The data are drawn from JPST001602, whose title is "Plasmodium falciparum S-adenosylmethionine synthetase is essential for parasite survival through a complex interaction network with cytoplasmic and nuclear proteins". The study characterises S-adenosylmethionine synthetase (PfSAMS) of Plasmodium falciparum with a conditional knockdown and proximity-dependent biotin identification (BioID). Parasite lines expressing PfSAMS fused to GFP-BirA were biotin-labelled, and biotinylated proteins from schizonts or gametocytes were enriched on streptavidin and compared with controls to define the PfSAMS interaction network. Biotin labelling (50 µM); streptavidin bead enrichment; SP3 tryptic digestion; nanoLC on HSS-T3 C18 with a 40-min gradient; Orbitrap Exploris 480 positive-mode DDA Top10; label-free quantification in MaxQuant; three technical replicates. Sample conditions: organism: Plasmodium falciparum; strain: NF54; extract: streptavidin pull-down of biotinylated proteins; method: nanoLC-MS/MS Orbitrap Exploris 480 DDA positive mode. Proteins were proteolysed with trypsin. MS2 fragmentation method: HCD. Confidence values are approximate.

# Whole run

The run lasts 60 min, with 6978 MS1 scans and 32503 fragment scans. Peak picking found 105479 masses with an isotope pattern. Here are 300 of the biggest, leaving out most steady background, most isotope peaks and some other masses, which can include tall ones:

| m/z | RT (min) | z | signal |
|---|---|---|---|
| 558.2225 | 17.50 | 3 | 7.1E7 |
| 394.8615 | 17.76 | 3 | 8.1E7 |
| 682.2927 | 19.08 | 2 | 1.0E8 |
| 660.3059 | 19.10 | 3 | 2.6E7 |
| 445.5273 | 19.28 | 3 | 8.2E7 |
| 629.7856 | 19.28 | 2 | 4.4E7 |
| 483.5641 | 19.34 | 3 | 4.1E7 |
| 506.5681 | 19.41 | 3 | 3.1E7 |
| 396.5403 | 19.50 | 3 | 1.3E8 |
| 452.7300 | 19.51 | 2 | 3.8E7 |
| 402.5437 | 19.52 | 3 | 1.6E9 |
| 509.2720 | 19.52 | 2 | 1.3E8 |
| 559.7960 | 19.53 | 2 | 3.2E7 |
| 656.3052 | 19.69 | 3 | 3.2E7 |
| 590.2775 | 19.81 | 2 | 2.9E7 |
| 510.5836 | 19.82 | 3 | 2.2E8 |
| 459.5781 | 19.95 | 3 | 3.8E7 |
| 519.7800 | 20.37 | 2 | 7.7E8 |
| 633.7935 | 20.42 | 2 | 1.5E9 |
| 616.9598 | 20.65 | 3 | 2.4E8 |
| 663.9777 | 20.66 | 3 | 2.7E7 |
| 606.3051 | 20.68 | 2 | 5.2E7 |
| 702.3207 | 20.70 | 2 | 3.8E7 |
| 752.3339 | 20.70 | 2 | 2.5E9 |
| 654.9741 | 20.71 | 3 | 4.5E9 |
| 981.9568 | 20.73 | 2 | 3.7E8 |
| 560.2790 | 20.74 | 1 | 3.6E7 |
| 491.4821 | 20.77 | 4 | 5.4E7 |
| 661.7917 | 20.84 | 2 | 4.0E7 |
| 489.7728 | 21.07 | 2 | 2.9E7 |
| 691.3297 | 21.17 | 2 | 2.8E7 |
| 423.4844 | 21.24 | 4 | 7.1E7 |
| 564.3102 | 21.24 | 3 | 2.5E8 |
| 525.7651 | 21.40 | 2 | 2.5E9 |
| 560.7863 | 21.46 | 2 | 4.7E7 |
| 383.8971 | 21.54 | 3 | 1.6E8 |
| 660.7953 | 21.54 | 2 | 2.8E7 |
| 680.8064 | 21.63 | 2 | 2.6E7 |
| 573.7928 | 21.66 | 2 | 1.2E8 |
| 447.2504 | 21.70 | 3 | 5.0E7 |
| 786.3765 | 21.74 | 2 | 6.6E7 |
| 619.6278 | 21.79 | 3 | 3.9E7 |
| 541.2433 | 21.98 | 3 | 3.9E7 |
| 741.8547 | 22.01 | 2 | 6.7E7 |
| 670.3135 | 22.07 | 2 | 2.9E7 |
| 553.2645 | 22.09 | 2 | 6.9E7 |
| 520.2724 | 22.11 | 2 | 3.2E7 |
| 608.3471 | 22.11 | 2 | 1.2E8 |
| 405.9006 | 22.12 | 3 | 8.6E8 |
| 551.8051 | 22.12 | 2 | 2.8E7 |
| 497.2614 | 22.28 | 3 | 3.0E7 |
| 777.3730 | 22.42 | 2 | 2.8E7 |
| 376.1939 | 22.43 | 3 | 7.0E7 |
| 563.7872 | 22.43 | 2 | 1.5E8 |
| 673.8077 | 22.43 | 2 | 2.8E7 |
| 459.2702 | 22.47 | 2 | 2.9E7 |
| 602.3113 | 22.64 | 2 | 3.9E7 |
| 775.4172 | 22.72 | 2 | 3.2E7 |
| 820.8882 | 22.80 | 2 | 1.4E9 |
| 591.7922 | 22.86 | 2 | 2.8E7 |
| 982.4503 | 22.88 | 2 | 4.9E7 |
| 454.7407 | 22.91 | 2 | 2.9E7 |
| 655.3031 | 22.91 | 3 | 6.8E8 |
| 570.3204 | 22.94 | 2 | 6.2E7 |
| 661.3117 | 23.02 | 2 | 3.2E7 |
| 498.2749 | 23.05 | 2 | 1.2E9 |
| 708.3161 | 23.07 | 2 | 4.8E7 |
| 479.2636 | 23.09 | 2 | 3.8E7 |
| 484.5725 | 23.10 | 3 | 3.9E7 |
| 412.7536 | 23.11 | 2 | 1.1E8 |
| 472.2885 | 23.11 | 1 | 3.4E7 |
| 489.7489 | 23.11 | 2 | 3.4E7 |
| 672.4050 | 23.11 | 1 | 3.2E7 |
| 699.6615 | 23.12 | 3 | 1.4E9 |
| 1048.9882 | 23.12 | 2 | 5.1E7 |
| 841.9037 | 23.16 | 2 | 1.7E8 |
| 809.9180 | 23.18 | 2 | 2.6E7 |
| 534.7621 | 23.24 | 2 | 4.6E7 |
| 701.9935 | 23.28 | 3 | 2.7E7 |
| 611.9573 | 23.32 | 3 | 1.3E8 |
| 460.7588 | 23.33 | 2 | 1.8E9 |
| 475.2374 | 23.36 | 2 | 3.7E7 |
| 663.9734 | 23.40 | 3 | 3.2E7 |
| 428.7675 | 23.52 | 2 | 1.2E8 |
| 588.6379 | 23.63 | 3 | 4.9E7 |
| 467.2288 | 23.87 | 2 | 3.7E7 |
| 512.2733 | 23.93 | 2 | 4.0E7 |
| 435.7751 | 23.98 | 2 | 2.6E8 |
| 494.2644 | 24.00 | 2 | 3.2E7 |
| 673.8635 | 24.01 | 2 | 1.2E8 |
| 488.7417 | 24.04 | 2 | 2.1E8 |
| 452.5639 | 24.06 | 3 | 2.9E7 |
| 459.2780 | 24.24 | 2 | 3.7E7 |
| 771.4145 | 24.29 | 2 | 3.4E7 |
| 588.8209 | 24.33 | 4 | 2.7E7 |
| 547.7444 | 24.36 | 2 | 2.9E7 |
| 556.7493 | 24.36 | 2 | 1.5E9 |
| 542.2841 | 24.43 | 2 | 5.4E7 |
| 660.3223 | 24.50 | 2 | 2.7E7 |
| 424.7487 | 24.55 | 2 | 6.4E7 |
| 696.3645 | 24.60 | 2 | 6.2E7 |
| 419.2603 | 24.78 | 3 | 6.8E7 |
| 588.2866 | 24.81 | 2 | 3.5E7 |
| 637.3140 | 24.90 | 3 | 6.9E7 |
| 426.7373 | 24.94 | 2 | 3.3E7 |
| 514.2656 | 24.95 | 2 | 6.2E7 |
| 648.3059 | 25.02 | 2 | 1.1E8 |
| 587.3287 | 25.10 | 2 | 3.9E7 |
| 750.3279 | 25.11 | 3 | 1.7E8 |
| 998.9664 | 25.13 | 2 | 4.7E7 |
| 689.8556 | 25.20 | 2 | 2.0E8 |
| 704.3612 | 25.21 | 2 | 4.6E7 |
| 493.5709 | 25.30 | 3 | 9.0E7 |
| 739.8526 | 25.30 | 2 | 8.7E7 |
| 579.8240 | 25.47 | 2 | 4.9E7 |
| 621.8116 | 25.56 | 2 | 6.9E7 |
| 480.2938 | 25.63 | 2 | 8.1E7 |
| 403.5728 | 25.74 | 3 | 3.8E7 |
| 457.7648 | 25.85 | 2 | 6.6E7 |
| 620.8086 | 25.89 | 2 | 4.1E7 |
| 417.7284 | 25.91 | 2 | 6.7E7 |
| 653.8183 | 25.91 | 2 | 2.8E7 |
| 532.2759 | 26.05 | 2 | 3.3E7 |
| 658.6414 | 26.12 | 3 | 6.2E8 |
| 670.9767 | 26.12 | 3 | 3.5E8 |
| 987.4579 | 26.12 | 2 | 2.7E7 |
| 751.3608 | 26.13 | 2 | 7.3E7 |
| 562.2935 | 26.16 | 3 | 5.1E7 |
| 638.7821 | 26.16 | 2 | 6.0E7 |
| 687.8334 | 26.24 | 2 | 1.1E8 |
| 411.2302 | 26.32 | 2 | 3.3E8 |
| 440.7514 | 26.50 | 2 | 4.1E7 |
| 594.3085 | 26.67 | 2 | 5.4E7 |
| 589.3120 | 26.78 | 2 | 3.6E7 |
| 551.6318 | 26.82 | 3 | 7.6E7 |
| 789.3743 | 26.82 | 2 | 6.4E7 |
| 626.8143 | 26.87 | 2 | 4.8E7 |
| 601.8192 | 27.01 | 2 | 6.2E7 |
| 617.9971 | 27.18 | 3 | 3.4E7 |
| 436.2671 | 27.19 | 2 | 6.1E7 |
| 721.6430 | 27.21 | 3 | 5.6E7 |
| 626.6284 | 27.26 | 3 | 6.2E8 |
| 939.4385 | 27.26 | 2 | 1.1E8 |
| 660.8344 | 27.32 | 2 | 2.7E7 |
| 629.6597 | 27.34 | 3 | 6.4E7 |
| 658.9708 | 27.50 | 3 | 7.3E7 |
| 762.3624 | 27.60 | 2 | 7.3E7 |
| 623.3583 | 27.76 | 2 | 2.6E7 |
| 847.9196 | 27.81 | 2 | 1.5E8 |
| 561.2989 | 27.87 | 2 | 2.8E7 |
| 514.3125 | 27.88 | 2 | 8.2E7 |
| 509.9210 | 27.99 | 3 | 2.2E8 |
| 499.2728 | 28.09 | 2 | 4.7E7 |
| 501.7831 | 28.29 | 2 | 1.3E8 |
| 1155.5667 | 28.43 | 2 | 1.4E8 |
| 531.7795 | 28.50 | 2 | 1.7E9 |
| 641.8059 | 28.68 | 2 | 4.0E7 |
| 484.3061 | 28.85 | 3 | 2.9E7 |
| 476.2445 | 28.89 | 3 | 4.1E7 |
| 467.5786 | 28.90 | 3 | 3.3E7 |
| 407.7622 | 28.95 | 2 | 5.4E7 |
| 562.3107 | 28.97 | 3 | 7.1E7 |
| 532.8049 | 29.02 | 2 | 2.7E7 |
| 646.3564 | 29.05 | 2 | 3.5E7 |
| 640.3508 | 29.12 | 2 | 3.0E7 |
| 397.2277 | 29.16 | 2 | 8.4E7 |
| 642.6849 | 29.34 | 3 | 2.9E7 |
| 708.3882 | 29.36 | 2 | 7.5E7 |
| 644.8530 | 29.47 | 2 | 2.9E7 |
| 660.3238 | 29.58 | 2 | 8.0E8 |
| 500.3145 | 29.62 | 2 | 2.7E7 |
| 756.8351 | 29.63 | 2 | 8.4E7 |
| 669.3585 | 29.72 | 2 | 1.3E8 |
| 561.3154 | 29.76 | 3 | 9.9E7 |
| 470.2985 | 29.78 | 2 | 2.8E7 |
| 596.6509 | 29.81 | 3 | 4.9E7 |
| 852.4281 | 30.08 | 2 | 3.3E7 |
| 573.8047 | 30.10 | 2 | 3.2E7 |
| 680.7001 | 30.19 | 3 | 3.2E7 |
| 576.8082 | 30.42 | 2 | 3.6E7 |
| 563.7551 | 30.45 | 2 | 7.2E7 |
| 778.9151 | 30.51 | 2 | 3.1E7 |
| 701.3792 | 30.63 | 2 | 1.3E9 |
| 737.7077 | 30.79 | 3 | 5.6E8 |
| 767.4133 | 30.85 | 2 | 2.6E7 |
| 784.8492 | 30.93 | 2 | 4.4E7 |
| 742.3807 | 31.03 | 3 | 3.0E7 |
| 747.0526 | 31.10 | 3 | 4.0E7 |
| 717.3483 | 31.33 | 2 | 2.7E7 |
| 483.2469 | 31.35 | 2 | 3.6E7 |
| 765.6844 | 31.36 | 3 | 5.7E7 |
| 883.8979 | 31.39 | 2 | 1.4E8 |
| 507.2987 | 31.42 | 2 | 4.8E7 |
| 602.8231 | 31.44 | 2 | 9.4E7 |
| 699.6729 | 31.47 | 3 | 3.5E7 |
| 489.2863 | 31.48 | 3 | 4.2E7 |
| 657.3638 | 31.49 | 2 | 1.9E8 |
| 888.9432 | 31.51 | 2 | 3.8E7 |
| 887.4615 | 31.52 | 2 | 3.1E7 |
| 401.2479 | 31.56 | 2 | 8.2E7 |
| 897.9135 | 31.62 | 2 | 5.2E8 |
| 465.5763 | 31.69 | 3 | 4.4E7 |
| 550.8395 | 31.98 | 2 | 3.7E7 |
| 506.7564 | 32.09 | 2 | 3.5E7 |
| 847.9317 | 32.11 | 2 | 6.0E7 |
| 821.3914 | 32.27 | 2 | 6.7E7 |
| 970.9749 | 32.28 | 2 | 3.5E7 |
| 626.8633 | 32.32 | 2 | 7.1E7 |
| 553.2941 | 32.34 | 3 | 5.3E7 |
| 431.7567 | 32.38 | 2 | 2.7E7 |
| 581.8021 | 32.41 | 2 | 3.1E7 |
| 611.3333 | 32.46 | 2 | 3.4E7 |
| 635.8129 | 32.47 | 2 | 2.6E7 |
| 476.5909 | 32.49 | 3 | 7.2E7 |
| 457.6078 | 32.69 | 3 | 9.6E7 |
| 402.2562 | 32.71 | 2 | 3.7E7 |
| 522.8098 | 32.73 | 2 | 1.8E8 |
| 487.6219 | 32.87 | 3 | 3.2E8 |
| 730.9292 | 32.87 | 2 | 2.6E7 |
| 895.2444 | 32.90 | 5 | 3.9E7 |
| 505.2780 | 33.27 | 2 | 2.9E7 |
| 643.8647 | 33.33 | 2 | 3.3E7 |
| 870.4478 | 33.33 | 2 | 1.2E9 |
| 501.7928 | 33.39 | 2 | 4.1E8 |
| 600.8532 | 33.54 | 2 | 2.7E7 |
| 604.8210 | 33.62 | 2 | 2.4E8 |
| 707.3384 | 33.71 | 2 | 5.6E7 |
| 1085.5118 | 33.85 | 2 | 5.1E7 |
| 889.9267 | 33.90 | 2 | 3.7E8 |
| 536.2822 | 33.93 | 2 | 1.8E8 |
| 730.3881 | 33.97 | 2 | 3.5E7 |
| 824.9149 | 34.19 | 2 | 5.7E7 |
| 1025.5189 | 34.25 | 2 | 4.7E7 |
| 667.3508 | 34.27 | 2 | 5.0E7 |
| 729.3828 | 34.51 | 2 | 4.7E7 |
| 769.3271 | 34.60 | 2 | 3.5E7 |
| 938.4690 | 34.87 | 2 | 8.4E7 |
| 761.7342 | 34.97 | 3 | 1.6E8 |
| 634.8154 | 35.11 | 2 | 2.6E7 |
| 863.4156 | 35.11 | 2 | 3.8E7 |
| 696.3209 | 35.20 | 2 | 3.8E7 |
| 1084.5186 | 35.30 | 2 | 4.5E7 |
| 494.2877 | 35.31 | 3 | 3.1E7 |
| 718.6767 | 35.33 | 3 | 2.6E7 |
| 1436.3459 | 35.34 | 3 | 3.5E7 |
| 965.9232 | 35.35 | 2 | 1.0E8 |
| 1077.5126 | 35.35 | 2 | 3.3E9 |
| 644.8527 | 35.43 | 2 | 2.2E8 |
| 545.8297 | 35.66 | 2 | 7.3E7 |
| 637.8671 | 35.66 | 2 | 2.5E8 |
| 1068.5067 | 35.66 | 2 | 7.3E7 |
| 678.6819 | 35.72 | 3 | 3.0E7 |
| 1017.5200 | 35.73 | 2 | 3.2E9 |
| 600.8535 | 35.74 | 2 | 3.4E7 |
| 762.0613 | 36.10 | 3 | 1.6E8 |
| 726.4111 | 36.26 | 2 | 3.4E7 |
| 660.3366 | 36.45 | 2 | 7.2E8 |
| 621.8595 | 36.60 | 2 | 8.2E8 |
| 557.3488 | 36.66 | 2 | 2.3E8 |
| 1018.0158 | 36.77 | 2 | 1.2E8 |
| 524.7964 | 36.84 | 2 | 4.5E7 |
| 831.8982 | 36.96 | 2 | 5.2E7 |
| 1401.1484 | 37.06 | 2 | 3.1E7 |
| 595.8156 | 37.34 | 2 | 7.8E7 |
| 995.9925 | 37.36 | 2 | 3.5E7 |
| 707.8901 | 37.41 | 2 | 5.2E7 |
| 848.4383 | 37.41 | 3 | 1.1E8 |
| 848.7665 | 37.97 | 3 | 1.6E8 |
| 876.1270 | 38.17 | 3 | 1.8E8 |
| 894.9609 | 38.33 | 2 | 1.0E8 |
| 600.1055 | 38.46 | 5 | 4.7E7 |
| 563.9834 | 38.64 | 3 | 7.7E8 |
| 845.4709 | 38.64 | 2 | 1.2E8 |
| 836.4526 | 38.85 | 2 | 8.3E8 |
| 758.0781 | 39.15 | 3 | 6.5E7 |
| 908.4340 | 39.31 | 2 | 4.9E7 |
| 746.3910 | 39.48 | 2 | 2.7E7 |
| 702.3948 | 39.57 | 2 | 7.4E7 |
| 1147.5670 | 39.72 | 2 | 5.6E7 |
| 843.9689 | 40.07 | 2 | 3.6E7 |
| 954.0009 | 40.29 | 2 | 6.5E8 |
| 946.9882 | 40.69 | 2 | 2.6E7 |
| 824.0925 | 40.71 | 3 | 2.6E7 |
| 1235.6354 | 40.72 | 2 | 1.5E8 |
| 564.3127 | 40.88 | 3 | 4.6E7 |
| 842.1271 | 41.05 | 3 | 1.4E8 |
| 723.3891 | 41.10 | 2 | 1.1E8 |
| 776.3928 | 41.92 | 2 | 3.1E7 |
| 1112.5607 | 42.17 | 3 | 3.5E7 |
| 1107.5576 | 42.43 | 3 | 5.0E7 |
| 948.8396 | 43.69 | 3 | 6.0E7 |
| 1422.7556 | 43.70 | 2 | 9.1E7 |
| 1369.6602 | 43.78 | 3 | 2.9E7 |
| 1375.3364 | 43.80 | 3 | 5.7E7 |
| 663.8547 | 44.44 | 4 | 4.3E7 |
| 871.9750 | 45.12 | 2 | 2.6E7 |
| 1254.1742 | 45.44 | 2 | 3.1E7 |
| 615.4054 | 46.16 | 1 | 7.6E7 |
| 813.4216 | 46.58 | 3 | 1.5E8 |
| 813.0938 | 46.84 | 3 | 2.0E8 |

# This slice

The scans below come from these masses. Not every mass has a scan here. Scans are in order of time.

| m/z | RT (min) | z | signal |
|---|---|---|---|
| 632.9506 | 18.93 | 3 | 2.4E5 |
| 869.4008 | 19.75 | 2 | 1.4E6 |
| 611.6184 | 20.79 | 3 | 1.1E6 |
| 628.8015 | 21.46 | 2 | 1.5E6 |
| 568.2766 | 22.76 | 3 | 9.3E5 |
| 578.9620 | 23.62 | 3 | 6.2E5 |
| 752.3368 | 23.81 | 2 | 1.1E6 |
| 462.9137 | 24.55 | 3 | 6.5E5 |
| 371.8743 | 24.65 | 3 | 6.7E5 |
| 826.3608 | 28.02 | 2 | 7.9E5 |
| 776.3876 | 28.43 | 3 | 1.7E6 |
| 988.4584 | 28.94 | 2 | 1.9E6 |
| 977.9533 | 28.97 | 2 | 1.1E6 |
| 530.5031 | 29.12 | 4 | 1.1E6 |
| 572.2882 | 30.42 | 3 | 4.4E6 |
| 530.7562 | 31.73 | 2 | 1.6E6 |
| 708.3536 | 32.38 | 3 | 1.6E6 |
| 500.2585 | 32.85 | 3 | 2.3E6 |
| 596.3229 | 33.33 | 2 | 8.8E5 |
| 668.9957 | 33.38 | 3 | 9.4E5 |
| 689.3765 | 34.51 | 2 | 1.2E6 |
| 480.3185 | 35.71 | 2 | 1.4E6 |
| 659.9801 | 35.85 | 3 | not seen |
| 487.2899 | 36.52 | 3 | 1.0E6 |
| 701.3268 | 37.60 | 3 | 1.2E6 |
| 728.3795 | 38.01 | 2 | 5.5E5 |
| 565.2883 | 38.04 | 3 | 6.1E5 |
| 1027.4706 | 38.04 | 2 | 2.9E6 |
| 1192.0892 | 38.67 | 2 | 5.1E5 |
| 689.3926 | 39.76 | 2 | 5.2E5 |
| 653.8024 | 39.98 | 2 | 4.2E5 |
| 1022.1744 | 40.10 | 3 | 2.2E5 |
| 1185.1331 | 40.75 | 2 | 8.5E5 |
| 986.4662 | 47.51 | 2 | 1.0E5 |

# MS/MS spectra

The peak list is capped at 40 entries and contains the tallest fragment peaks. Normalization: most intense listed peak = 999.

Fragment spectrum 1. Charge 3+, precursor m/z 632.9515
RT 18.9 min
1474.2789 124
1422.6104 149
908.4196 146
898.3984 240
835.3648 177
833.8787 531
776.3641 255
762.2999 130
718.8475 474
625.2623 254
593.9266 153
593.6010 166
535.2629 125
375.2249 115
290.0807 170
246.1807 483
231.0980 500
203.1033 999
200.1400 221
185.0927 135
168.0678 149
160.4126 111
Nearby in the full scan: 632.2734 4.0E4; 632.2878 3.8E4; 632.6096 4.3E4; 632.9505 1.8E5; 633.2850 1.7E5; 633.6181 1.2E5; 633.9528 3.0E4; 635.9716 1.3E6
Shortlist:
1) TEDDKREDMEIC(cam)EVK | 99%
Ions assigned:
203.1033,a2
231.0980,b2
246.1807,y2
290.0807,C(cam)E internal
375.2249,y3
535.2629,y4
625.2623,b10++
718.8475,y11++
776.3641,y12++
833.8787,y13++
898.3984,y14++
908.4196,y7

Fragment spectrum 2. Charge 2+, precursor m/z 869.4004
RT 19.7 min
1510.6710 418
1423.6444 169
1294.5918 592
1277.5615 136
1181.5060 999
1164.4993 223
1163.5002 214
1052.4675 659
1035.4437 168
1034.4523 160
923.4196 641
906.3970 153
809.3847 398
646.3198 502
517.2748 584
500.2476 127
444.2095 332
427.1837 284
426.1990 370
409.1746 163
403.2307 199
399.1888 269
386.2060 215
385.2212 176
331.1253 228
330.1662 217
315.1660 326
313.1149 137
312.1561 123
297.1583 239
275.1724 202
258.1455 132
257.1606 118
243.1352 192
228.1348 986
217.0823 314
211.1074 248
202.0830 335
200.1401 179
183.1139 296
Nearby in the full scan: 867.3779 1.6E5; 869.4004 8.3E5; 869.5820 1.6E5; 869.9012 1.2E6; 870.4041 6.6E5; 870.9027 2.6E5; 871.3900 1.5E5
Shortlist:
1) LNSELEENYENQQK | 99%
Ions assigned:
200.1401,a2
202.0830,NS internal
211.1074,b2-NH3
217.0823,SE internal
228.1348,b2
243.1352,EL internal
257.1606,y2-H2O
258.1455,y2-NH3
275.1724,y2
297.1583,b3-H2O
312.1561,SEL-H2O internal
313.1149,NSE-H2O internal
315.1660,b3
330.1662,SEL internal
331.1253,NSE internal
385.2212,y3-H2O
386.2060,y3-NH3
403.2307,y3
426.1990,b4-H2O
427.1837,b4-NH3
444.2095,b4
500.2476,y4-NH3
517.2748,y4
646.3198,y5
809.3847,y6
906.3970,y7-NH3
923.4196,y7
1034.4523,y8-H2O
1035.4437,y8-NH3
1052.4675,y8
1163.5002,y9-H2O
1164.4993,y9-H2O M+1
1181.5060,y9
1277.5615,y10-NH3
1294.5918,y10
1423.6444,y11
1510.6710,y12

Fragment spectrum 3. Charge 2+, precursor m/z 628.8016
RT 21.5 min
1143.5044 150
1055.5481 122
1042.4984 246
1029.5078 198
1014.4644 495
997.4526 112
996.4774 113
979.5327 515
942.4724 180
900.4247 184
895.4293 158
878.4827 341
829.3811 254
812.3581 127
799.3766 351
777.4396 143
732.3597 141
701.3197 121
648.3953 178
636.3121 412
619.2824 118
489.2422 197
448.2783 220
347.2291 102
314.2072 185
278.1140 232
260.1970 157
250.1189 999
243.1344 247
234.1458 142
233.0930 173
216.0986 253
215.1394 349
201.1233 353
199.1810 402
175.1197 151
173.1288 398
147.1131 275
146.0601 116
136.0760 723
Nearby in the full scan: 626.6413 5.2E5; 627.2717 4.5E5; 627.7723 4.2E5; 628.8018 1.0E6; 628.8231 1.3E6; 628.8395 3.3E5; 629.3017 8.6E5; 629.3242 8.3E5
Shortlist:
1) IENTYFANER | 99%
Ions assigned:
136.0760,imm. Y
175.1197,y1
215.1394,a2
243.1344,b2
489.2422,y4
619.2824,y5-NH3
636.3121,y5
799.3766,y6
900.4247,y7
1014.4644,y8
1143.5044,y9
Further peaks fit a co-eluting peptide: NYTTETVTLSK/2 at m/z 628.82, with y1 147.1131, y2 234.1458, b2 278.1140, y3 347.2291, y4 448.2783, y6 648.3953, y7 777.4396, y8 878.4827, y9 979.5327

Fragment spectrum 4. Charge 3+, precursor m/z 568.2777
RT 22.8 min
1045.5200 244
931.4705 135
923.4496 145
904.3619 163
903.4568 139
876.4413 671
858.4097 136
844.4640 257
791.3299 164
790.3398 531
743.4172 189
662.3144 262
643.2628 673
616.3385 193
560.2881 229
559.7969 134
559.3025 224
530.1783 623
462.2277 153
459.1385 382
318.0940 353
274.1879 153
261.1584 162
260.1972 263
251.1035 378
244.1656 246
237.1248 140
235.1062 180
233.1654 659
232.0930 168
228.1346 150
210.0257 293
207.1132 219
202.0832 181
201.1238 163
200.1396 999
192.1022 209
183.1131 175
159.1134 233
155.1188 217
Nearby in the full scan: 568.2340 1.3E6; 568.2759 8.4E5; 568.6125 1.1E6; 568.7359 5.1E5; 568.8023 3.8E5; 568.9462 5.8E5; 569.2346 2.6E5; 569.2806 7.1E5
Shortlist:
1) NISDDINDSIDEKPK | 90%
Ions assigned:
200.1396,a2
228.1346,b2
244.1656,y2
616.3385,y5
931.4705,y8
1045.5200,y9

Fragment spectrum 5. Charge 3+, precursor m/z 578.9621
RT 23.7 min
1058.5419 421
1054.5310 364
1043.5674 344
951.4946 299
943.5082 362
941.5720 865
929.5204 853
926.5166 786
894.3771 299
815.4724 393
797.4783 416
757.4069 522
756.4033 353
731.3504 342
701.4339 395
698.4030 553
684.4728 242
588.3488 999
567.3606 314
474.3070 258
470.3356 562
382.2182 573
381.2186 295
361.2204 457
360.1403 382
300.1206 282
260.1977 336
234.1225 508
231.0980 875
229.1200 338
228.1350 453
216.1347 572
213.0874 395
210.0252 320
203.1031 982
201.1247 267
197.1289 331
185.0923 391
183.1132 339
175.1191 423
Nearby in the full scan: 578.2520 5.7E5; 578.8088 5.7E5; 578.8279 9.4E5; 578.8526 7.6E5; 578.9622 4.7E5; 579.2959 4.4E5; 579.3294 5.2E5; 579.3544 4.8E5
Shortlist:
1) IDALDQQYEDQLRK | 60%
Ions assigned:
201.1247,a2
229.1200,b2
951.4946,y7
Further peaks fit a co-eluting peptide: INNNINISVR/2 at m/z 578.83, with y1 175.1191, b2 228.1350, y3 361.2204, y4 474.3070, y5 588.3488, y6 701.4339, y7 815.4724, y8 929.5204

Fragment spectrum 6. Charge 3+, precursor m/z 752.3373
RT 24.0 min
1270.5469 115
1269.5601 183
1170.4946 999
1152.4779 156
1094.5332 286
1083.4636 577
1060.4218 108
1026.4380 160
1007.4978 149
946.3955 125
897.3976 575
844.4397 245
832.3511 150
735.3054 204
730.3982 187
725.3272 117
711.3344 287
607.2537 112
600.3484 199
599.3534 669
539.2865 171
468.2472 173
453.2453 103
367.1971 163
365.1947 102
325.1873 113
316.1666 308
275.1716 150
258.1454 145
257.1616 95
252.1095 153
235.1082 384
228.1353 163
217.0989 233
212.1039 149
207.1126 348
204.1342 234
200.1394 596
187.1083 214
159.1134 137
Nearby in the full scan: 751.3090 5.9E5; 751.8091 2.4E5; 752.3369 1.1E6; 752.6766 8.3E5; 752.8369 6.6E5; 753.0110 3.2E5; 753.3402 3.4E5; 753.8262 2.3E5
Shortlist:
1) NIKDDMDNNTSYNMPNIQK | 90%
Ions assigned:
200.1394,a2
228.1353,b2
257.1616,y2-H2O
258.1454,y2-NH3
275.1716,y2
325.1873,PNI internal
453.2453,b4-H2O
599.3534,y5
730.3982,y6
832.3511,b7
844.4397,y7
946.3955,b8
1007.4978,y8
1094.5332,y9
Further peaks fit a co-eluting peptide: FSVSGEGEGDATYGK/2 at m/z 752.34, with y2 204.1342, b2 235.1082, y3 367.1971, y4 468.2472, y5 539.2865, y7 711.3344, y9 897.3976, y10 1026.4380, y11 1083.4636, y12 1170.4946, y13 1269.5601

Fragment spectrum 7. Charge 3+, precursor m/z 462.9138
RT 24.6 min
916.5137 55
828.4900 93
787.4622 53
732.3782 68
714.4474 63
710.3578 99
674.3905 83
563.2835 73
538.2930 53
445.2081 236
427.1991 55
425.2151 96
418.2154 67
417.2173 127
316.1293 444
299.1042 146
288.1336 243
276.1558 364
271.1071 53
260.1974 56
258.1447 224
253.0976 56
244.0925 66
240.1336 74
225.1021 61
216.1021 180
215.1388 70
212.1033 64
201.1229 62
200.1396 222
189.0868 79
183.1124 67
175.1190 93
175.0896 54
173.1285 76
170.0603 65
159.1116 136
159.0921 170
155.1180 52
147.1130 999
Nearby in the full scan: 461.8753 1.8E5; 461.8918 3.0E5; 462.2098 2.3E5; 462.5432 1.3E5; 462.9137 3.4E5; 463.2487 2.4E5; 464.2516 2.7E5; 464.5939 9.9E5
Shortlist:
1) NINEEIEELKR | 90%
Ions assigned:
175.1190,y1
200.1396,a2
674.3905,y5
787.4622,y6
916.5137,y7

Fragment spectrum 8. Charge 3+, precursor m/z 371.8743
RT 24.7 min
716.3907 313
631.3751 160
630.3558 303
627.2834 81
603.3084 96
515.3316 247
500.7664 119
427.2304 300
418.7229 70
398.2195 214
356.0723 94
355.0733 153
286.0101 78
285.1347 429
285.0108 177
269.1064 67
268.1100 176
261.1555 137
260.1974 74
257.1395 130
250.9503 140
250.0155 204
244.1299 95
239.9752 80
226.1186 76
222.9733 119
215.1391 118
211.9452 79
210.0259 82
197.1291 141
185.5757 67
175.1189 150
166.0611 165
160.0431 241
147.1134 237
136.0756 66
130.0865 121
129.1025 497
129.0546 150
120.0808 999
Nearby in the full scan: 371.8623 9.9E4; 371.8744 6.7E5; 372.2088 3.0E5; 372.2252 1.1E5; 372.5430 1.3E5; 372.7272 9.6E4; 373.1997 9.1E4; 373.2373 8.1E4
Shortlist:
1) IFHIDNLNK | 99%
Ions assigned:
120.0808,imm. F
129.1025,y1-H2O
130.0865,y1-NH3
147.1134,y1
244.1299,y2-NH3
261.1555,b2
398.2195,b3
418.7229,b7-NH3++
427.2304,b7++
500.7664,y8++
603.3084,y5
716.3907,y6

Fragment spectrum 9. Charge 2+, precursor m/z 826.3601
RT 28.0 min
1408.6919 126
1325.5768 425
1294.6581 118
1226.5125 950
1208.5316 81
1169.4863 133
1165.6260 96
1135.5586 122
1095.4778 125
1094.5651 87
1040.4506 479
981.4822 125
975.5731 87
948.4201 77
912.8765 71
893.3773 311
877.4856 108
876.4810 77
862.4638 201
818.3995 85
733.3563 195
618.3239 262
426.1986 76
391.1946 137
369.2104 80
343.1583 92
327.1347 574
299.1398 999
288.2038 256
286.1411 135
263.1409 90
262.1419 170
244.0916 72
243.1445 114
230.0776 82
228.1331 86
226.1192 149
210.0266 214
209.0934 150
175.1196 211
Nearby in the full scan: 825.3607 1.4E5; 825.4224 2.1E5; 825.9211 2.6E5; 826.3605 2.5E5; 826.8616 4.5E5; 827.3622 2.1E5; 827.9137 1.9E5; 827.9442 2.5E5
Shortlist:
1) YYVGEFC(cam)DNLSER | 99%
Ions assigned:
175.1196,y1
228.1331,NL internal
230.0776,DN internal
263.1409,YV internal
286.1411,VGE internal
299.1398,a2
327.1347,b2
391.1946,y3
426.1986,b3
618.3239,y5
733.3563,y6
893.3773,y7
1040.4506,y8
1169.4863,y9
1226.5125,y10
1325.5768,y11

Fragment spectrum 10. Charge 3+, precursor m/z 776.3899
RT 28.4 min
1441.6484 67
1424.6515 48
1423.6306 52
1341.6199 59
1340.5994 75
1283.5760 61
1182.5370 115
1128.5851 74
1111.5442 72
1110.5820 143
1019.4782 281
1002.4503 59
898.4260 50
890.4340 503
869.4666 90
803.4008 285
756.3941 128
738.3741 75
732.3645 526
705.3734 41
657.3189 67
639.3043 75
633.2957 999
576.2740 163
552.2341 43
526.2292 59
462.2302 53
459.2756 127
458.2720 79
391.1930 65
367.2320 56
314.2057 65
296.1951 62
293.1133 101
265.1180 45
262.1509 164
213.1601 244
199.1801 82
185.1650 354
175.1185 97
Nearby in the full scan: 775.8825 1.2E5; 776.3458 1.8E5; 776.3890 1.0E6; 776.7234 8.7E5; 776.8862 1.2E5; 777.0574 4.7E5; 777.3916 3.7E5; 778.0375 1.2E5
Shortlist: none found

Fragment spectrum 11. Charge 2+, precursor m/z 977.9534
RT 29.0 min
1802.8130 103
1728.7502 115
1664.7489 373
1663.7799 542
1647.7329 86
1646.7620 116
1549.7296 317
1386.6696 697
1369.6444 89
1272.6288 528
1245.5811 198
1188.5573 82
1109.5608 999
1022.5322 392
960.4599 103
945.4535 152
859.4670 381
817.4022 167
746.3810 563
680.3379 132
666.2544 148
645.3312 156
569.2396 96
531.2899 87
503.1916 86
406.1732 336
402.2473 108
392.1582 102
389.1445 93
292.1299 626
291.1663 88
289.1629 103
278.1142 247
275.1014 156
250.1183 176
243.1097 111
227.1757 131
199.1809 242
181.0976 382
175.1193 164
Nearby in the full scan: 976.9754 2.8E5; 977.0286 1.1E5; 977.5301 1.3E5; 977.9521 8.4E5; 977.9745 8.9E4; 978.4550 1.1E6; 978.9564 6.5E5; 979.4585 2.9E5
Shortlist:
1) YQNYNYSYITNEINR | 99%
Ions assigned:
175.1193,y1
243.1097,QN internal
250.1183,NY-CO internal
275.1014,b2-NH3
278.1142,NY internal
289.1629,y2
292.1299,b2
389.1445,b3-NH3
392.1582,NYN internal
402.2473,y3
406.1732,b3
531.2899,y4
569.2396,b4
645.3312,y5
666.2544,b5-NH3
746.3810,y6
859.4670,y7
1022.5322,y8
1109.5608,y9
1272.6288,y10
1369.6444,y11-NH3
1386.6696,y11
1549.7296,y12
1646.7620,y13-NH3
1663.7799,y13

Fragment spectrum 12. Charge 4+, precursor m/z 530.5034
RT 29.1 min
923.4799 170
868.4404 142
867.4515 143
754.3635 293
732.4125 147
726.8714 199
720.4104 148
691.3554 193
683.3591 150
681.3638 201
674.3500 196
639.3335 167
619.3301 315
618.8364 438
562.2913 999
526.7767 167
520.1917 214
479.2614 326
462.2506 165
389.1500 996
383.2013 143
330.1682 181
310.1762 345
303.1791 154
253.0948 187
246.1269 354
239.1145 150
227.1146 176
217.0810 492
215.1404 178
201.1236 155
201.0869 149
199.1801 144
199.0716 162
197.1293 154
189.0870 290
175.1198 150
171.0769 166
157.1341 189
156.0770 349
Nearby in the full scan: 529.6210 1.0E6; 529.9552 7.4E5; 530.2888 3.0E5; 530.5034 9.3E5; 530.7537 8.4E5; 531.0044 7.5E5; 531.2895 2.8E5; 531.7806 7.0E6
Shortlist:
1) C(cam)LDMFSELAENKENYKK | 99%
Ions assigned:
189.0870,SE-CO internal
199.0716,SE-H2O internal
201.0869,AE internal
217.0810,SE internal
246.1269,a2
330.1682,SEL internal
389.1500,b3
462.2506,y7++
520.1917,b4
526.7767,y8++
562.2913,y9++
618.8364,y10++
674.3500,y11-H2O++
681.3638,y5
683.3591,y11++
726.8714,y12++
923.4799,y7
Further peaks fit a co-eluting peptide: ILHDIQLDDTIYK/3 at m/z 529.62, with y2 310.1762, b4 479.2614, y5 639.3335, b6 720.4104, y6 754.3635, y7 867.4515

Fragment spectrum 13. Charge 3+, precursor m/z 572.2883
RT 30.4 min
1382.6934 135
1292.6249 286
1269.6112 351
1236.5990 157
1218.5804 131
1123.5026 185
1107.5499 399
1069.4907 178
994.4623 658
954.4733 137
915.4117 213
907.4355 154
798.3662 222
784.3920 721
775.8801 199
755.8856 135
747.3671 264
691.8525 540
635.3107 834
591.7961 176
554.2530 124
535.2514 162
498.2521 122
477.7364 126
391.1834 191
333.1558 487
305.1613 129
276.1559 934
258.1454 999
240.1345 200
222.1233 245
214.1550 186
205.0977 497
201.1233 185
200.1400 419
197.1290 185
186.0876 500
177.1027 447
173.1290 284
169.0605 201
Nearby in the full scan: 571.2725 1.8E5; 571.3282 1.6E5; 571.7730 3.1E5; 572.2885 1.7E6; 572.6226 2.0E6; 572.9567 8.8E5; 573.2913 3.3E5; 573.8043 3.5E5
Shortlist:
1) FGQLSLDRPFYDEK | 99%
Ions assigned:
173.1290,LS-CO internal
177.1027,a2
186.0876,GQ internal
201.1233,LS internal
205.0977,b2
258.1454,y2-H2O
276.1559,y2
305.1613,a3
333.1558,b3
391.1834,y3
477.7364,y7++
535.2514,y8++
554.2530,y4
591.7961,y9++
635.3107,y10++
691.8525,y11++
747.3671,y12-NH3++
755.8856,y12++
784.3920,y13++
798.3662,y6
954.4733,y7
1069.4907,y8
1269.6112,y10
1382.6934,y11

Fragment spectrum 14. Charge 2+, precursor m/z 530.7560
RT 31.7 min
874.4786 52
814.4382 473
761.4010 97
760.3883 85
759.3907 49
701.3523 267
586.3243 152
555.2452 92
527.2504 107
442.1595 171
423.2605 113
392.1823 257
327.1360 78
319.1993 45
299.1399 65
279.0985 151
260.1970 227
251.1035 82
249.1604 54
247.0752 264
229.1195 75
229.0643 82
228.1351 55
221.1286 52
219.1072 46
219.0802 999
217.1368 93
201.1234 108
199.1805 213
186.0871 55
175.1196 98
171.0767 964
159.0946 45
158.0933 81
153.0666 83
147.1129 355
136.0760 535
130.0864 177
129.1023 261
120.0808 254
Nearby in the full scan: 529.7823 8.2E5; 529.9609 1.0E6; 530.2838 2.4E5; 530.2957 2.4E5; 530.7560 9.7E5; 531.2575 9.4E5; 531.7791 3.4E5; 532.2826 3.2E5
Shortlist:
1) DMLDYYIK | 99%
Ions assigned:
129.1023,y1-H2O
130.0864,y1-NH3
136.0760,imm. Y
147.1129,y1
201.1234,LD-CO internal
219.0802,a2
229.0643,b2-H2O
229.1195,LD internal
247.0752,b2
251.1035,DY-CO internal
260.1970,y2
279.0985,DY internal
299.1399,YY-CO internal
327.1360,YY internal
392.1823,LDY internal
423.2605,y3
442.1595,DYY internal
555.2452,LDYY internal
586.3243,y4
701.3523,y5
814.4382,y6

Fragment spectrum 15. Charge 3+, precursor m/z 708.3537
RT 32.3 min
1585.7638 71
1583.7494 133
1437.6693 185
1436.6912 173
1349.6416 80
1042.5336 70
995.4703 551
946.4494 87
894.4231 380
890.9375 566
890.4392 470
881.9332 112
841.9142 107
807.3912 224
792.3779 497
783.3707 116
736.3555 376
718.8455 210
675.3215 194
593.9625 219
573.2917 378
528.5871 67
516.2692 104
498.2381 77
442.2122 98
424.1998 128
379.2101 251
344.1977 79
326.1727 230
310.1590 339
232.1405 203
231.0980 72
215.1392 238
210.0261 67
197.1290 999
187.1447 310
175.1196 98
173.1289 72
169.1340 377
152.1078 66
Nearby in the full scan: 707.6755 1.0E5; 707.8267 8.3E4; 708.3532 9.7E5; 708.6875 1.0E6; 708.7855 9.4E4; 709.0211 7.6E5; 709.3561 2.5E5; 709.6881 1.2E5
Shortlist:
1) LTEPVFSK(bio)TSAYGHFGR | 90%
Ions assigned:
175.1196,y1
187.1447,a2
197.1290,b2-H2O
215.1392,b2
231.0980,TE internal
232.1405,y2
326.1727,b3-H2O
344.1977,PVF internal
379.2101,y3
424.1998,SK(bio)-H2O internal
442.2122,SK(bio) internal
498.2381,y9++
516.2692,y4
573.2917,y5
593.9625,y14+++
675.3215,y10++
718.8455,y11++
736.3555,y6
783.3707,y12-H2O++
792.3779,y12++
807.3912,y7
841.9142,y13++
881.9332,y14-NH3++
890.4392,y14++
890.9375,y14++ M+1
894.4231,y8
946.4494,b15++
995.4703,y9
1349.6416,y10
1436.6912,y11
1583.7494,y12

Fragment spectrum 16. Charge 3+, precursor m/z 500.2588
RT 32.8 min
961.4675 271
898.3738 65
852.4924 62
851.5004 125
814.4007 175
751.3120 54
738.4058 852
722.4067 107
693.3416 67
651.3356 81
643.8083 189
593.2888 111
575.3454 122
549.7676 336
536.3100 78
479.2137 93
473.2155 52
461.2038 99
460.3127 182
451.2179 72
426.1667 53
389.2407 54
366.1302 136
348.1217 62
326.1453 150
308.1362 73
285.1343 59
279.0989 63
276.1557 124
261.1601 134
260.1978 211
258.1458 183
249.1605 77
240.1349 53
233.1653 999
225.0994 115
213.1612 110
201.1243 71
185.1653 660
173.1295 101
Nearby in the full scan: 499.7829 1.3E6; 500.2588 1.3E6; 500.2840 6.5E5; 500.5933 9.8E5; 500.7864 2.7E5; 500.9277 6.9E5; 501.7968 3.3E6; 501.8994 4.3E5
Shortlist:
1) LVTSHFYDFLEK | 99%
Ions assigned:
185.1653,a2
213.1612,b2
258.1458,y2-H2O
276.1557,y2
308.1362,TSH-H2O internal
326.1453,TSH internal
389.2407,y3
426.1667,FYD internal
473.2155,TSHF internal
536.3100,y4
549.7676,y8++
593.2888,y9++
643.8083,y10++
651.3356,y5
693.3416,y11++
814.4007,y6
961.4675,y7

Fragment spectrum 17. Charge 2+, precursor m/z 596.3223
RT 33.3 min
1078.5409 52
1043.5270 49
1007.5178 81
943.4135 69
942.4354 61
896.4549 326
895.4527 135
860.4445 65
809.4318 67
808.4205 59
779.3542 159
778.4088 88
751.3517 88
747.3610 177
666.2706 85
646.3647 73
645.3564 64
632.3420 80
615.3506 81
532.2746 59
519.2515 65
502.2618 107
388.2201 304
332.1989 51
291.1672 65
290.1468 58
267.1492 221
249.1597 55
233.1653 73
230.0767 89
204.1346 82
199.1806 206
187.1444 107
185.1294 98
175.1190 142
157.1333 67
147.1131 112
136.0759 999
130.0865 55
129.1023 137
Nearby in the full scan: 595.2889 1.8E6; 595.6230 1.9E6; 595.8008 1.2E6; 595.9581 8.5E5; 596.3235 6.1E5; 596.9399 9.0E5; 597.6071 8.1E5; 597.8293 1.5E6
Shortlist:
1) IAFIDLAGSER | 99%
Ions assigned:
157.1333,a2
175.1190,y1
185.1294,b2
332.1989,b3
519.2515,y5
632.3420,y6
747.3610,y7
860.4445,y8
1007.5178,y9
1078.5409,y10
Further peaks fit a co-eluting peptide: FFSYLIEDR/2 at m/z 595.30, with y2 290.1468, y4 532.2746, y5 645.3564, y6 808.4205, y7 895.4527

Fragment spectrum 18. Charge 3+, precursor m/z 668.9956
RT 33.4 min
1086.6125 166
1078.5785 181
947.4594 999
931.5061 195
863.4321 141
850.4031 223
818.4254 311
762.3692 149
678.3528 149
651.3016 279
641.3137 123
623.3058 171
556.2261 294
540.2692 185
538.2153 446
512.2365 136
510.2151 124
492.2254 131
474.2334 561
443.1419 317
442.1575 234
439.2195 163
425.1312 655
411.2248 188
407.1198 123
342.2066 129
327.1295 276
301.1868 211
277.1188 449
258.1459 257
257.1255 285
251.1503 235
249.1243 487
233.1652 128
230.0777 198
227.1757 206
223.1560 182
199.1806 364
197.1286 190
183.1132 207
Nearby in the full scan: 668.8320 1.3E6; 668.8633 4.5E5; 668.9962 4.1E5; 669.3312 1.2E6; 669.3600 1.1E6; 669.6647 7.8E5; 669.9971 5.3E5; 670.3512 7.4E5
Shortlist:
1) AGQLLEEMGNVTHIYSDK | 60%
Ions assigned:
257.1255,b3
512.2365,y4
762.3692,y6
863.4321,y7

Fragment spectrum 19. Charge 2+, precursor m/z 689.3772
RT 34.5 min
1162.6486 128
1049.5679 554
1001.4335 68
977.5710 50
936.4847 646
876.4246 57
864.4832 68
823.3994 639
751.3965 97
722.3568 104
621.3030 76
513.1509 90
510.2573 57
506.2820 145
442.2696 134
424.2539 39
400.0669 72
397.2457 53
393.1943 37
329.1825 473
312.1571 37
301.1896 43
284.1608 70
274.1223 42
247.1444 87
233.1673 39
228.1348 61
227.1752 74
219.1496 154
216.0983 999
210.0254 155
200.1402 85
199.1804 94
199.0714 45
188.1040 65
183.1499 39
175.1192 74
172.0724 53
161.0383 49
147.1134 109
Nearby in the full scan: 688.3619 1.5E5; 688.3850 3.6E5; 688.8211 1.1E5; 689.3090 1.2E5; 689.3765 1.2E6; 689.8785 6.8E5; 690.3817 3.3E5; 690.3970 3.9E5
Shortlist:
1) TNILITTDLMSR | 99%
Ions assigned:
175.1192,y1
188.1040,a2
199.0714,b2-NH3
199.1804,IL-CO internal
200.1402,NI-CO internal
216.0983,b2
227.1752,IL internal
228.1348,NI internal
301.1896,a3
312.1571,b3-NH3
329.1825,b3
393.1943,y3
424.2539,b4-H2O
442.2696,b4
506.2820,y4
621.3030,y5
722.3568,y6
823.3994,y7
936.4847,y8
1049.5679,y9
1162.6486,y10

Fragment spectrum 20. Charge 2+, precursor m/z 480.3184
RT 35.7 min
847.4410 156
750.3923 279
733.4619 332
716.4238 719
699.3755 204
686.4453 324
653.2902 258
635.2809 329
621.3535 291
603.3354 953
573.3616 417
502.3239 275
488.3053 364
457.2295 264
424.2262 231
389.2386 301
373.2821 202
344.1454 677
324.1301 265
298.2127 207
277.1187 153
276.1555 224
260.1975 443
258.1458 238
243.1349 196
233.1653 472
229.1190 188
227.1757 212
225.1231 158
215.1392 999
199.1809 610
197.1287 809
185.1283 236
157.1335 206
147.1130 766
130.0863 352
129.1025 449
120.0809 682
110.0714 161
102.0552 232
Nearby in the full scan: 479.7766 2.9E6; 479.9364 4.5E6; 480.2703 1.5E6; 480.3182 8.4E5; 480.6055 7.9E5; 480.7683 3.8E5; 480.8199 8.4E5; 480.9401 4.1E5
Shortlist:
1) IIFLQVVK | 90%
Ions assigned:
120.0809,imm. F
129.1025,y1-H2O
130.0863,y1-NH3
147.1130,y1
199.1809,a2
227.1757,b2
716.4238,y6-NH3
733.4619,y6
Further peaks fit a co-eluting peptide: EGHVETVLALLEK/3 at m/z 479.94, with y2 276.1555, b3 324.1301, y3 389.2386, y4 502.3239, y5 573.3616, b6 653.2902, y6 686.4453

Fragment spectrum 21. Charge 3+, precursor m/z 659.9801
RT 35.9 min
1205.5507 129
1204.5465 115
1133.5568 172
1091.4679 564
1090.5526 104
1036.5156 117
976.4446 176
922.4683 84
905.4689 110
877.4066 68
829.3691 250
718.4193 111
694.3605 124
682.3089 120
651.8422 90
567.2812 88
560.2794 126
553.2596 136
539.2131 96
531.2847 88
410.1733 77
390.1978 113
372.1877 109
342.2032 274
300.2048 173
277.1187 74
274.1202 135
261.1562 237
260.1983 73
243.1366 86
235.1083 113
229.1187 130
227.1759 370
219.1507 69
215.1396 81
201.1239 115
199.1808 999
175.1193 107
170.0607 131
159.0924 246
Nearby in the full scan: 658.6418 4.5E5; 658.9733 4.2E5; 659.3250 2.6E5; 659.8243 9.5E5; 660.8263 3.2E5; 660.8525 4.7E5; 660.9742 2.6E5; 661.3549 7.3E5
Shortlist:
1) KDEIINC(cam)VENMLEENK | 90%
Ions assigned:
261.1562,y2
372.1877,y3-H2O
390.1978,y3
553.2596,y9++
877.4066,y7
Further peaks fit a co-eluting peptide: LLDFFEYENK/2 at m/z 659.32, with b2 227.1759, b3 342.2032, y5 682.3089, y6 829.3691, y7 976.4446, y8 1091.4679, y9 1204.5465

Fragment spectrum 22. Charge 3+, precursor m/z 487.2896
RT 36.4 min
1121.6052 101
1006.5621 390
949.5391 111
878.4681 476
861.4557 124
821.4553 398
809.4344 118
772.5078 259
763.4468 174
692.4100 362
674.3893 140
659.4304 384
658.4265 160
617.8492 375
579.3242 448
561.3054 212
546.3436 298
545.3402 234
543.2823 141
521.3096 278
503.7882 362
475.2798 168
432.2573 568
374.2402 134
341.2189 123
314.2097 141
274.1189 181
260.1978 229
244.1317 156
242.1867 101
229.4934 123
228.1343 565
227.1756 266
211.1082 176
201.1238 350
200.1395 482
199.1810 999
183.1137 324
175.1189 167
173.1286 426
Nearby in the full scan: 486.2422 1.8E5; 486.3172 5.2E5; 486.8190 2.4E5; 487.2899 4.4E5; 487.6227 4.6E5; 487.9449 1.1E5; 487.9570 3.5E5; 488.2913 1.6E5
Shortlist:
1) LNLLKDELFNLK | 99%
Ions assigned:
200.1395,a2
211.1082,b2-NH3
228.1343,b2
242.1867,y2-H2O
260.1978,y2
341.2189,b3
374.2402,y3
503.7882,y8++
521.3096,y4
763.4468,y6
809.4344,b7-NH3
878.4681,y7
1006.5621,y8
Further peaks fit a co-eluting peptide: LIIGDKEIFGISR/3 at m/z 487.62, with y1 175.1189, b2 227.1756, y4 432.2573, y5 579.3242, y6 692.4100, y7 821.4553, y10 1121.6052

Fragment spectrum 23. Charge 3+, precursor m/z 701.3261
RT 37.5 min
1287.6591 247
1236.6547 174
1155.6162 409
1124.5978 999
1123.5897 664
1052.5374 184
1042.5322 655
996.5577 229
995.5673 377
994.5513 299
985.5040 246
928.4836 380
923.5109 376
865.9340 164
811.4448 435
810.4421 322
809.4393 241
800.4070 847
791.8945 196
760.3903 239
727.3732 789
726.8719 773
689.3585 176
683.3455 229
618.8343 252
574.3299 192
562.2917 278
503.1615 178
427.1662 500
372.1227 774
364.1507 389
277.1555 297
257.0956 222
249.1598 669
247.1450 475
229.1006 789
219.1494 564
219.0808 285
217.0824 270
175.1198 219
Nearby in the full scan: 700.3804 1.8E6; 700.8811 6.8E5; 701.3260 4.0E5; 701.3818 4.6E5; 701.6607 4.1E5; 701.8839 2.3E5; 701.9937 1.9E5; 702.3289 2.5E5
Relative to scan 12, the neutral mass is about 17.03 Da lighter. Shared peaks include that scan's y9++, y10++, y11++ and y12++. Moved by the same mass: that scan's b3 to 372.1227, b4 to 503.1615.
Shortlist:
1) C(pyrocam)LDMFSELAENKENYKK | 75%
Ions assigned:
229.1006,a2
257.0956,b2
364.1507,FSE internal
372.1227,b3
503.1615,b4
562.2917,y9++
618.8343,y10++
683.3455,y11++
726.8719,y12++
727.3732,y12++ M+1
791.8945,y13-NH3++
800.4070,y13++
809.4393,y6
865.9340,y14++
923.5109,y7
1052.5374,y8
1123.5897,y9
1236.6547,y10

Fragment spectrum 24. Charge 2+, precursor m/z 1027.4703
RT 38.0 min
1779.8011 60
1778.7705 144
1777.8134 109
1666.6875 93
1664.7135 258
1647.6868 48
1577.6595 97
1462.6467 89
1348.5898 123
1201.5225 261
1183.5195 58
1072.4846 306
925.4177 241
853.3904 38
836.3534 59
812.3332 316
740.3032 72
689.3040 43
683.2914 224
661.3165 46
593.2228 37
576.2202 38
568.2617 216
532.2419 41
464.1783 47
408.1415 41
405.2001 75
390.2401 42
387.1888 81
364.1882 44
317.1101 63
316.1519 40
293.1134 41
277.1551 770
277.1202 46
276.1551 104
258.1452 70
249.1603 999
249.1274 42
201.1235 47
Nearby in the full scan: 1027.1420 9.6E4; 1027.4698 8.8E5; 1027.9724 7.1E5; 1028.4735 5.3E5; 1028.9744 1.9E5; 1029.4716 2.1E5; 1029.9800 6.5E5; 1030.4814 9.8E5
Shortlist:
1) IYLSDNFEFIEDYEEK | 99%
Ions assigned:
201.1235,LS internal
249.1603,a2
258.1452,y2-H2O
276.1551,y2
277.1202,FE internal
277.1551,b2
293.1134,YE internal
316.1519,LSD internal
317.1101,SDN internal
364.1882,YLS internal
387.1888,y3-H2O
390.2401,b3
405.2001,y3
408.1415,EDY internal
464.1783,SDNF internal
568.2617,y4
683.2914,y5
689.3040,b6-NH3
812.3332,y6
925.4177,y7
1072.4846,y8
1183.5195,y9-H2O
1201.5225,y9
1348.5898,y10
1462.6467,y11
1577.6595,y12
1647.6868,y13-NH3
1664.7135,y13
1777.8134,y14
1778.7705,b14

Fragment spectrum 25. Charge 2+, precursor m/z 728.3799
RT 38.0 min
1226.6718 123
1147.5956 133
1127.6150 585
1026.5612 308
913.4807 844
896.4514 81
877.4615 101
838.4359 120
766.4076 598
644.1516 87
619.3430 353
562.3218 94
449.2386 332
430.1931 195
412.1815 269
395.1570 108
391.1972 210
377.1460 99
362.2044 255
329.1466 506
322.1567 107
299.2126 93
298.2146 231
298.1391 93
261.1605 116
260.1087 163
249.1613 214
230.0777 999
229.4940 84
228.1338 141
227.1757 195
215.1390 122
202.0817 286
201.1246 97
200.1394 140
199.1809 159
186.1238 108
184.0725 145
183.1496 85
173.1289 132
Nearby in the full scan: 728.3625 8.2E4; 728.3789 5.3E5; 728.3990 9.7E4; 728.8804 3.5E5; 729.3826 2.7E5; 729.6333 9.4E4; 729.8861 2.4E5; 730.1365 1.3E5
Shortlist:
1) NDVTLFFGLSGTGK | 99%
Ions assigned:
173.1289,VT-CO internal
186.1238,y2-H2O
201.1246,VT internal
202.0817,a2
215.1390,TL internal
230.0777,b2
261.1605,LF internal
329.1466,b3
362.2044,y4
412.1815,b4-H2O
430.1931,b4
449.2386,y5
562.3218,y6
619.3430,y7
766.4076,y8
896.4514,y9-NH3
913.4807,y9
1026.5612,y10
1127.6150,y11
1226.6718,y12

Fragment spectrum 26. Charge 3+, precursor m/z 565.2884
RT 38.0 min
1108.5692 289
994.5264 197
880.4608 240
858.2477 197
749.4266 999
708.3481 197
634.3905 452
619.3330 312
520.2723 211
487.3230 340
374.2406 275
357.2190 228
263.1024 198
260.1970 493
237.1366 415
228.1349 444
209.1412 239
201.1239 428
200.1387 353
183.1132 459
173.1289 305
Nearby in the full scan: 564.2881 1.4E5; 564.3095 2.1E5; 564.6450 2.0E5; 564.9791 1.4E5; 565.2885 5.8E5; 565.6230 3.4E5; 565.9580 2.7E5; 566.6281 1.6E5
Shortlist:
1) LNDDKDLMDFLNIK | 99%
Ions assigned:
200.1387,a2
228.1349,b2
260.1970,y2
263.1024,DF internal
357.2190,y3-NH3
374.2406,y3
487.3230,y4
634.3905,y5
749.4266,y6
880.4608,y7
1108.5692,y9

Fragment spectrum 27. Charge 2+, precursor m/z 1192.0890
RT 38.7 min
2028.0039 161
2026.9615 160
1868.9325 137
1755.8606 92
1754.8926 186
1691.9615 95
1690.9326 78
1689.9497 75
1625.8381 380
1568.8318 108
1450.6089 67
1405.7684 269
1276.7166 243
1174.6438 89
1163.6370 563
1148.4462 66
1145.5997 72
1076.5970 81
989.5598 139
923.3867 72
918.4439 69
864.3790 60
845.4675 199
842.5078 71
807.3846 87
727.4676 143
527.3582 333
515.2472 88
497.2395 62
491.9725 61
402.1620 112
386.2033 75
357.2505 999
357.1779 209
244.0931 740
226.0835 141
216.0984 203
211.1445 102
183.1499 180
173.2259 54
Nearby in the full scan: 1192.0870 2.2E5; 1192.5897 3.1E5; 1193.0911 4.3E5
Shortlist:
1) NEIGTNEGYEISSFDSIGIPIK | 99%
Ions assigned:
183.1499,IP-CO internal
211.1445,IP internal
216.0984,a2
226.0835,b2-H2O
244.0931,b2
357.1779,b3
357.2505,y3
386.2033,IGTN internal
402.1620,GTNE internal
497.2395,b5-H2O
515.2472,b5
527.3582,y5
727.4676,y7
842.5078,y8
989.5598,y9
1076.5970,y10
1145.5997,y11-H2O
1163.6370,y11
1276.7166,y12
1405.7684,y13
1568.8318,y14
1625.8381,y15
1754.8926,y16
1868.9325,y17
2026.9615,b19

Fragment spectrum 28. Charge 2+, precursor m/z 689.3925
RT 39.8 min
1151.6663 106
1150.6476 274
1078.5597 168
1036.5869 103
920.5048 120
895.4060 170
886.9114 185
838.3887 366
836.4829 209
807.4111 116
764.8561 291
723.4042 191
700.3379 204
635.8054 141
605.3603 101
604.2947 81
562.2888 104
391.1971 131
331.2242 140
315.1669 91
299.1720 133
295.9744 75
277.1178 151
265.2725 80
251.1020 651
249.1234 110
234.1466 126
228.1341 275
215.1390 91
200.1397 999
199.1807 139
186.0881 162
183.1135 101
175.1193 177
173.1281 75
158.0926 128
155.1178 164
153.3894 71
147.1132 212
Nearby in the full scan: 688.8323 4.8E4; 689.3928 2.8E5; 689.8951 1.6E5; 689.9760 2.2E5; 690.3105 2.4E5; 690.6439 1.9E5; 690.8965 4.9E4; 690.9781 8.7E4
Shortlist:
1) NINSLIYNLVSK | 99%
Ions assigned:
147.1132,y1
200.1397,a2
228.1341,b2
234.1466,y2
315.1669,INS internal
391.1971,IYN internal
723.4042,y6
836.4829,y7
1150.6476,y10

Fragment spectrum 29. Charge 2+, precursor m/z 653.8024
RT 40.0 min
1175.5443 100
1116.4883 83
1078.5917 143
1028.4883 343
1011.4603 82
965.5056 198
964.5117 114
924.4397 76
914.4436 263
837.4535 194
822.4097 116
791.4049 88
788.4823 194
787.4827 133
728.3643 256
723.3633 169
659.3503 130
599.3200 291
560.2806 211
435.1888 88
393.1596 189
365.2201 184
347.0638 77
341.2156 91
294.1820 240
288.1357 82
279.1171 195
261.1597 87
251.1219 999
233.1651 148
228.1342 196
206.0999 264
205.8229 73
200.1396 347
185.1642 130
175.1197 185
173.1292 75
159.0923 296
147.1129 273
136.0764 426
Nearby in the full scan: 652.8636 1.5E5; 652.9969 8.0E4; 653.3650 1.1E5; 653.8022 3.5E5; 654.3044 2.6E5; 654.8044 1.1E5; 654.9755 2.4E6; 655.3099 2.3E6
Shortlist:
1) MFNWESFAFK | 99%
Ions assigned:
147.1129,y1
159.0923,imm. W
251.1219,a2
279.1171,b2
294.1820,y2
365.2201,y3
393.1596,b3
435.1888,ESFA internal
599.3200,y5
728.3643,y6
914.4436,y7
1011.4603,y8-NH3
1028.4883,y8

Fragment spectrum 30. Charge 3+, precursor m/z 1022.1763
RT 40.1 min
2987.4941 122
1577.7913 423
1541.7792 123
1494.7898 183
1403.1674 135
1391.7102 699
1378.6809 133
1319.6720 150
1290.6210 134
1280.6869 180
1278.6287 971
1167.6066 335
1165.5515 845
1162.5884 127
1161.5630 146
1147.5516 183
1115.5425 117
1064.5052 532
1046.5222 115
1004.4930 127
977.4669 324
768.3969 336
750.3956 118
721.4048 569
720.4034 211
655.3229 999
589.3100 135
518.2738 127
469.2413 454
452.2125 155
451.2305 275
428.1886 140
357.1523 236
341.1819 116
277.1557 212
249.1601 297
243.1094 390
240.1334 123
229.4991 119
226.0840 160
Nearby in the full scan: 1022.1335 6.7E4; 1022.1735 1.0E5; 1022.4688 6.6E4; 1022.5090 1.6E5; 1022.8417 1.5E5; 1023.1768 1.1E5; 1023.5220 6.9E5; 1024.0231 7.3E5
Shortlist:
1) NQNANSIFQESSHIDVLSSFASNINSIK | 90%
Ions assigned:
226.0840,b2-NH3
243.1094,b2
357.1523,b3
428.1886,b4
1167.6066,y11
1280.6869,y12
1403.1674,b26++
1494.7898,y14

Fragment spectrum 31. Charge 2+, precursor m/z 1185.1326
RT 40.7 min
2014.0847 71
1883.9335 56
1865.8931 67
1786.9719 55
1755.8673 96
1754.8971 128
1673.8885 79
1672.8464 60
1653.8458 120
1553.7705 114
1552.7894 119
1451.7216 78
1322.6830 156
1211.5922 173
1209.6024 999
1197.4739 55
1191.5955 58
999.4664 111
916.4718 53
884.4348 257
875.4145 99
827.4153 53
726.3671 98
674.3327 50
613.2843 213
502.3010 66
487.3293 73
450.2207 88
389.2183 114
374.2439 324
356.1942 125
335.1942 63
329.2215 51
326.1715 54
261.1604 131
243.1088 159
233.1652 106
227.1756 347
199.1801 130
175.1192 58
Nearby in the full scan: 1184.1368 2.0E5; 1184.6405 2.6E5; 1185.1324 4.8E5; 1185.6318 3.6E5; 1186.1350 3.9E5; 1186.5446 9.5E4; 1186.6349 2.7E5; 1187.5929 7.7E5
Shortlist:
1) IIFLQTTTEIPIDGTIYDTSK | 99%
Ions assigned:
199.1801,a2
227.1756,b2
233.1652,IF-CO internal
261.1604,IF internal
326.1715,PID internal
335.1942,y3
374.2439,b3
389.2183,FLQ internal
450.2207,y4
487.3293,b4
502.3010,IFLQ internal
613.2843,y5
726.3671,y6
827.4153,y7
884.4348,y8
999.4664,y9
1191.5955,y11-H2O
1209.6024,y11
1322.6830,y12
1451.7216,y13
1552.7894,y14
1653.8458,y15
1754.8971,y16
1865.8931,y17-NH3

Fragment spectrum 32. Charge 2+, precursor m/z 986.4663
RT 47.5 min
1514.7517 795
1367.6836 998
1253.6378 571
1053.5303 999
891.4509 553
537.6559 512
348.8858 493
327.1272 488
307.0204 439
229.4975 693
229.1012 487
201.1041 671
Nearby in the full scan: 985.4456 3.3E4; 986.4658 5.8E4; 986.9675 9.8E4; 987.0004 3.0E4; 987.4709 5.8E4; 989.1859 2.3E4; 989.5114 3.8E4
Shortlist:
1) NDPMFNSIYSLWEDLK | 90%
Ions assigned:
201.1041,PM-CO internal
229.1012,PM internal
327.1272,b3
1053.5303,y8
1253.6378,y10
1367.6836,y11
1514.7517,y12

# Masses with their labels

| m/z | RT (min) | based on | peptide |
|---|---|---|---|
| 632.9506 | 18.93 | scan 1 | TEDDKREDMEIC(cam)EVK |
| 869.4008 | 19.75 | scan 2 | LNSELEENYENQQK |
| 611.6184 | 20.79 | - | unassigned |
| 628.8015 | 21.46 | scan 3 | IENTYFANER |
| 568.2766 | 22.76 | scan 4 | NISDDINDSIDEKPK |
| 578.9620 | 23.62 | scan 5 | IDALDQQYEDQLRK (uncertain) |
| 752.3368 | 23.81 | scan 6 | NIKDDMDNNTSYNMPNIQK |
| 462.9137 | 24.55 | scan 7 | NINEEIEELKR |
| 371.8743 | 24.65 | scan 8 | IFHIDNLNK |
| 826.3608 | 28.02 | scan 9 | YYVGEFC(cam)DNLSER |
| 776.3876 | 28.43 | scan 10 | unassigned |
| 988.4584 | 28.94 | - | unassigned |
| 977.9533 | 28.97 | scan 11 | YQNYNYSYITNEINR |
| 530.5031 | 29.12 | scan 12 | C(cam)LDMFSELAENKENYKK |
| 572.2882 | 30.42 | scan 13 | FGQLSLDRPFYDEK |
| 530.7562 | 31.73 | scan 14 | DMLDYYIK |
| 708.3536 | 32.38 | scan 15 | LTEPVFSK(bio)TSAYGHFGR |
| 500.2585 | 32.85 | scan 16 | LVTSHFYDFLEK |
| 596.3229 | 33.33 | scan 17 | IAFIDLAGSER |
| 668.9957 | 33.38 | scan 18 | AGQLLEEMGNVTHIYSDK (uncertain) |
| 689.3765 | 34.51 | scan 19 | TNILITTDLMSR |
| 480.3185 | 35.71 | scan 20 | IIFLQVVK |
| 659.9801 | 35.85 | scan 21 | KDEIINC(cam)VENMLEENK |
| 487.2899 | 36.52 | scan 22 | LNLLKDELFNLK |
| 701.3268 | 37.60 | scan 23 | C(pyrocam)LDMFSELAENKENYKK (uncertain) |
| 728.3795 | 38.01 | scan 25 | NDVTLFFGLSGTGK |
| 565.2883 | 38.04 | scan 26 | LNDDKDLMDFLNIK |
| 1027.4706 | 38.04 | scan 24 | IYLSDNFEFIEDYEEK |
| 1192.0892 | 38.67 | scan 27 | NEIGTNEGYEISSFDSIGIPIK |
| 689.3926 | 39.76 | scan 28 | NINSLIYNLVSK |
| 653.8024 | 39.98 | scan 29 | MFNWESFAFK |
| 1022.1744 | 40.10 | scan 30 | NQNANSIFQESSHIDVLSSFASNINSIK |
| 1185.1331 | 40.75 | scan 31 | IIFLQTTTEIPIDGTIYDTSK |
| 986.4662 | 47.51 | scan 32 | NDPMFNSIYSLWEDLK |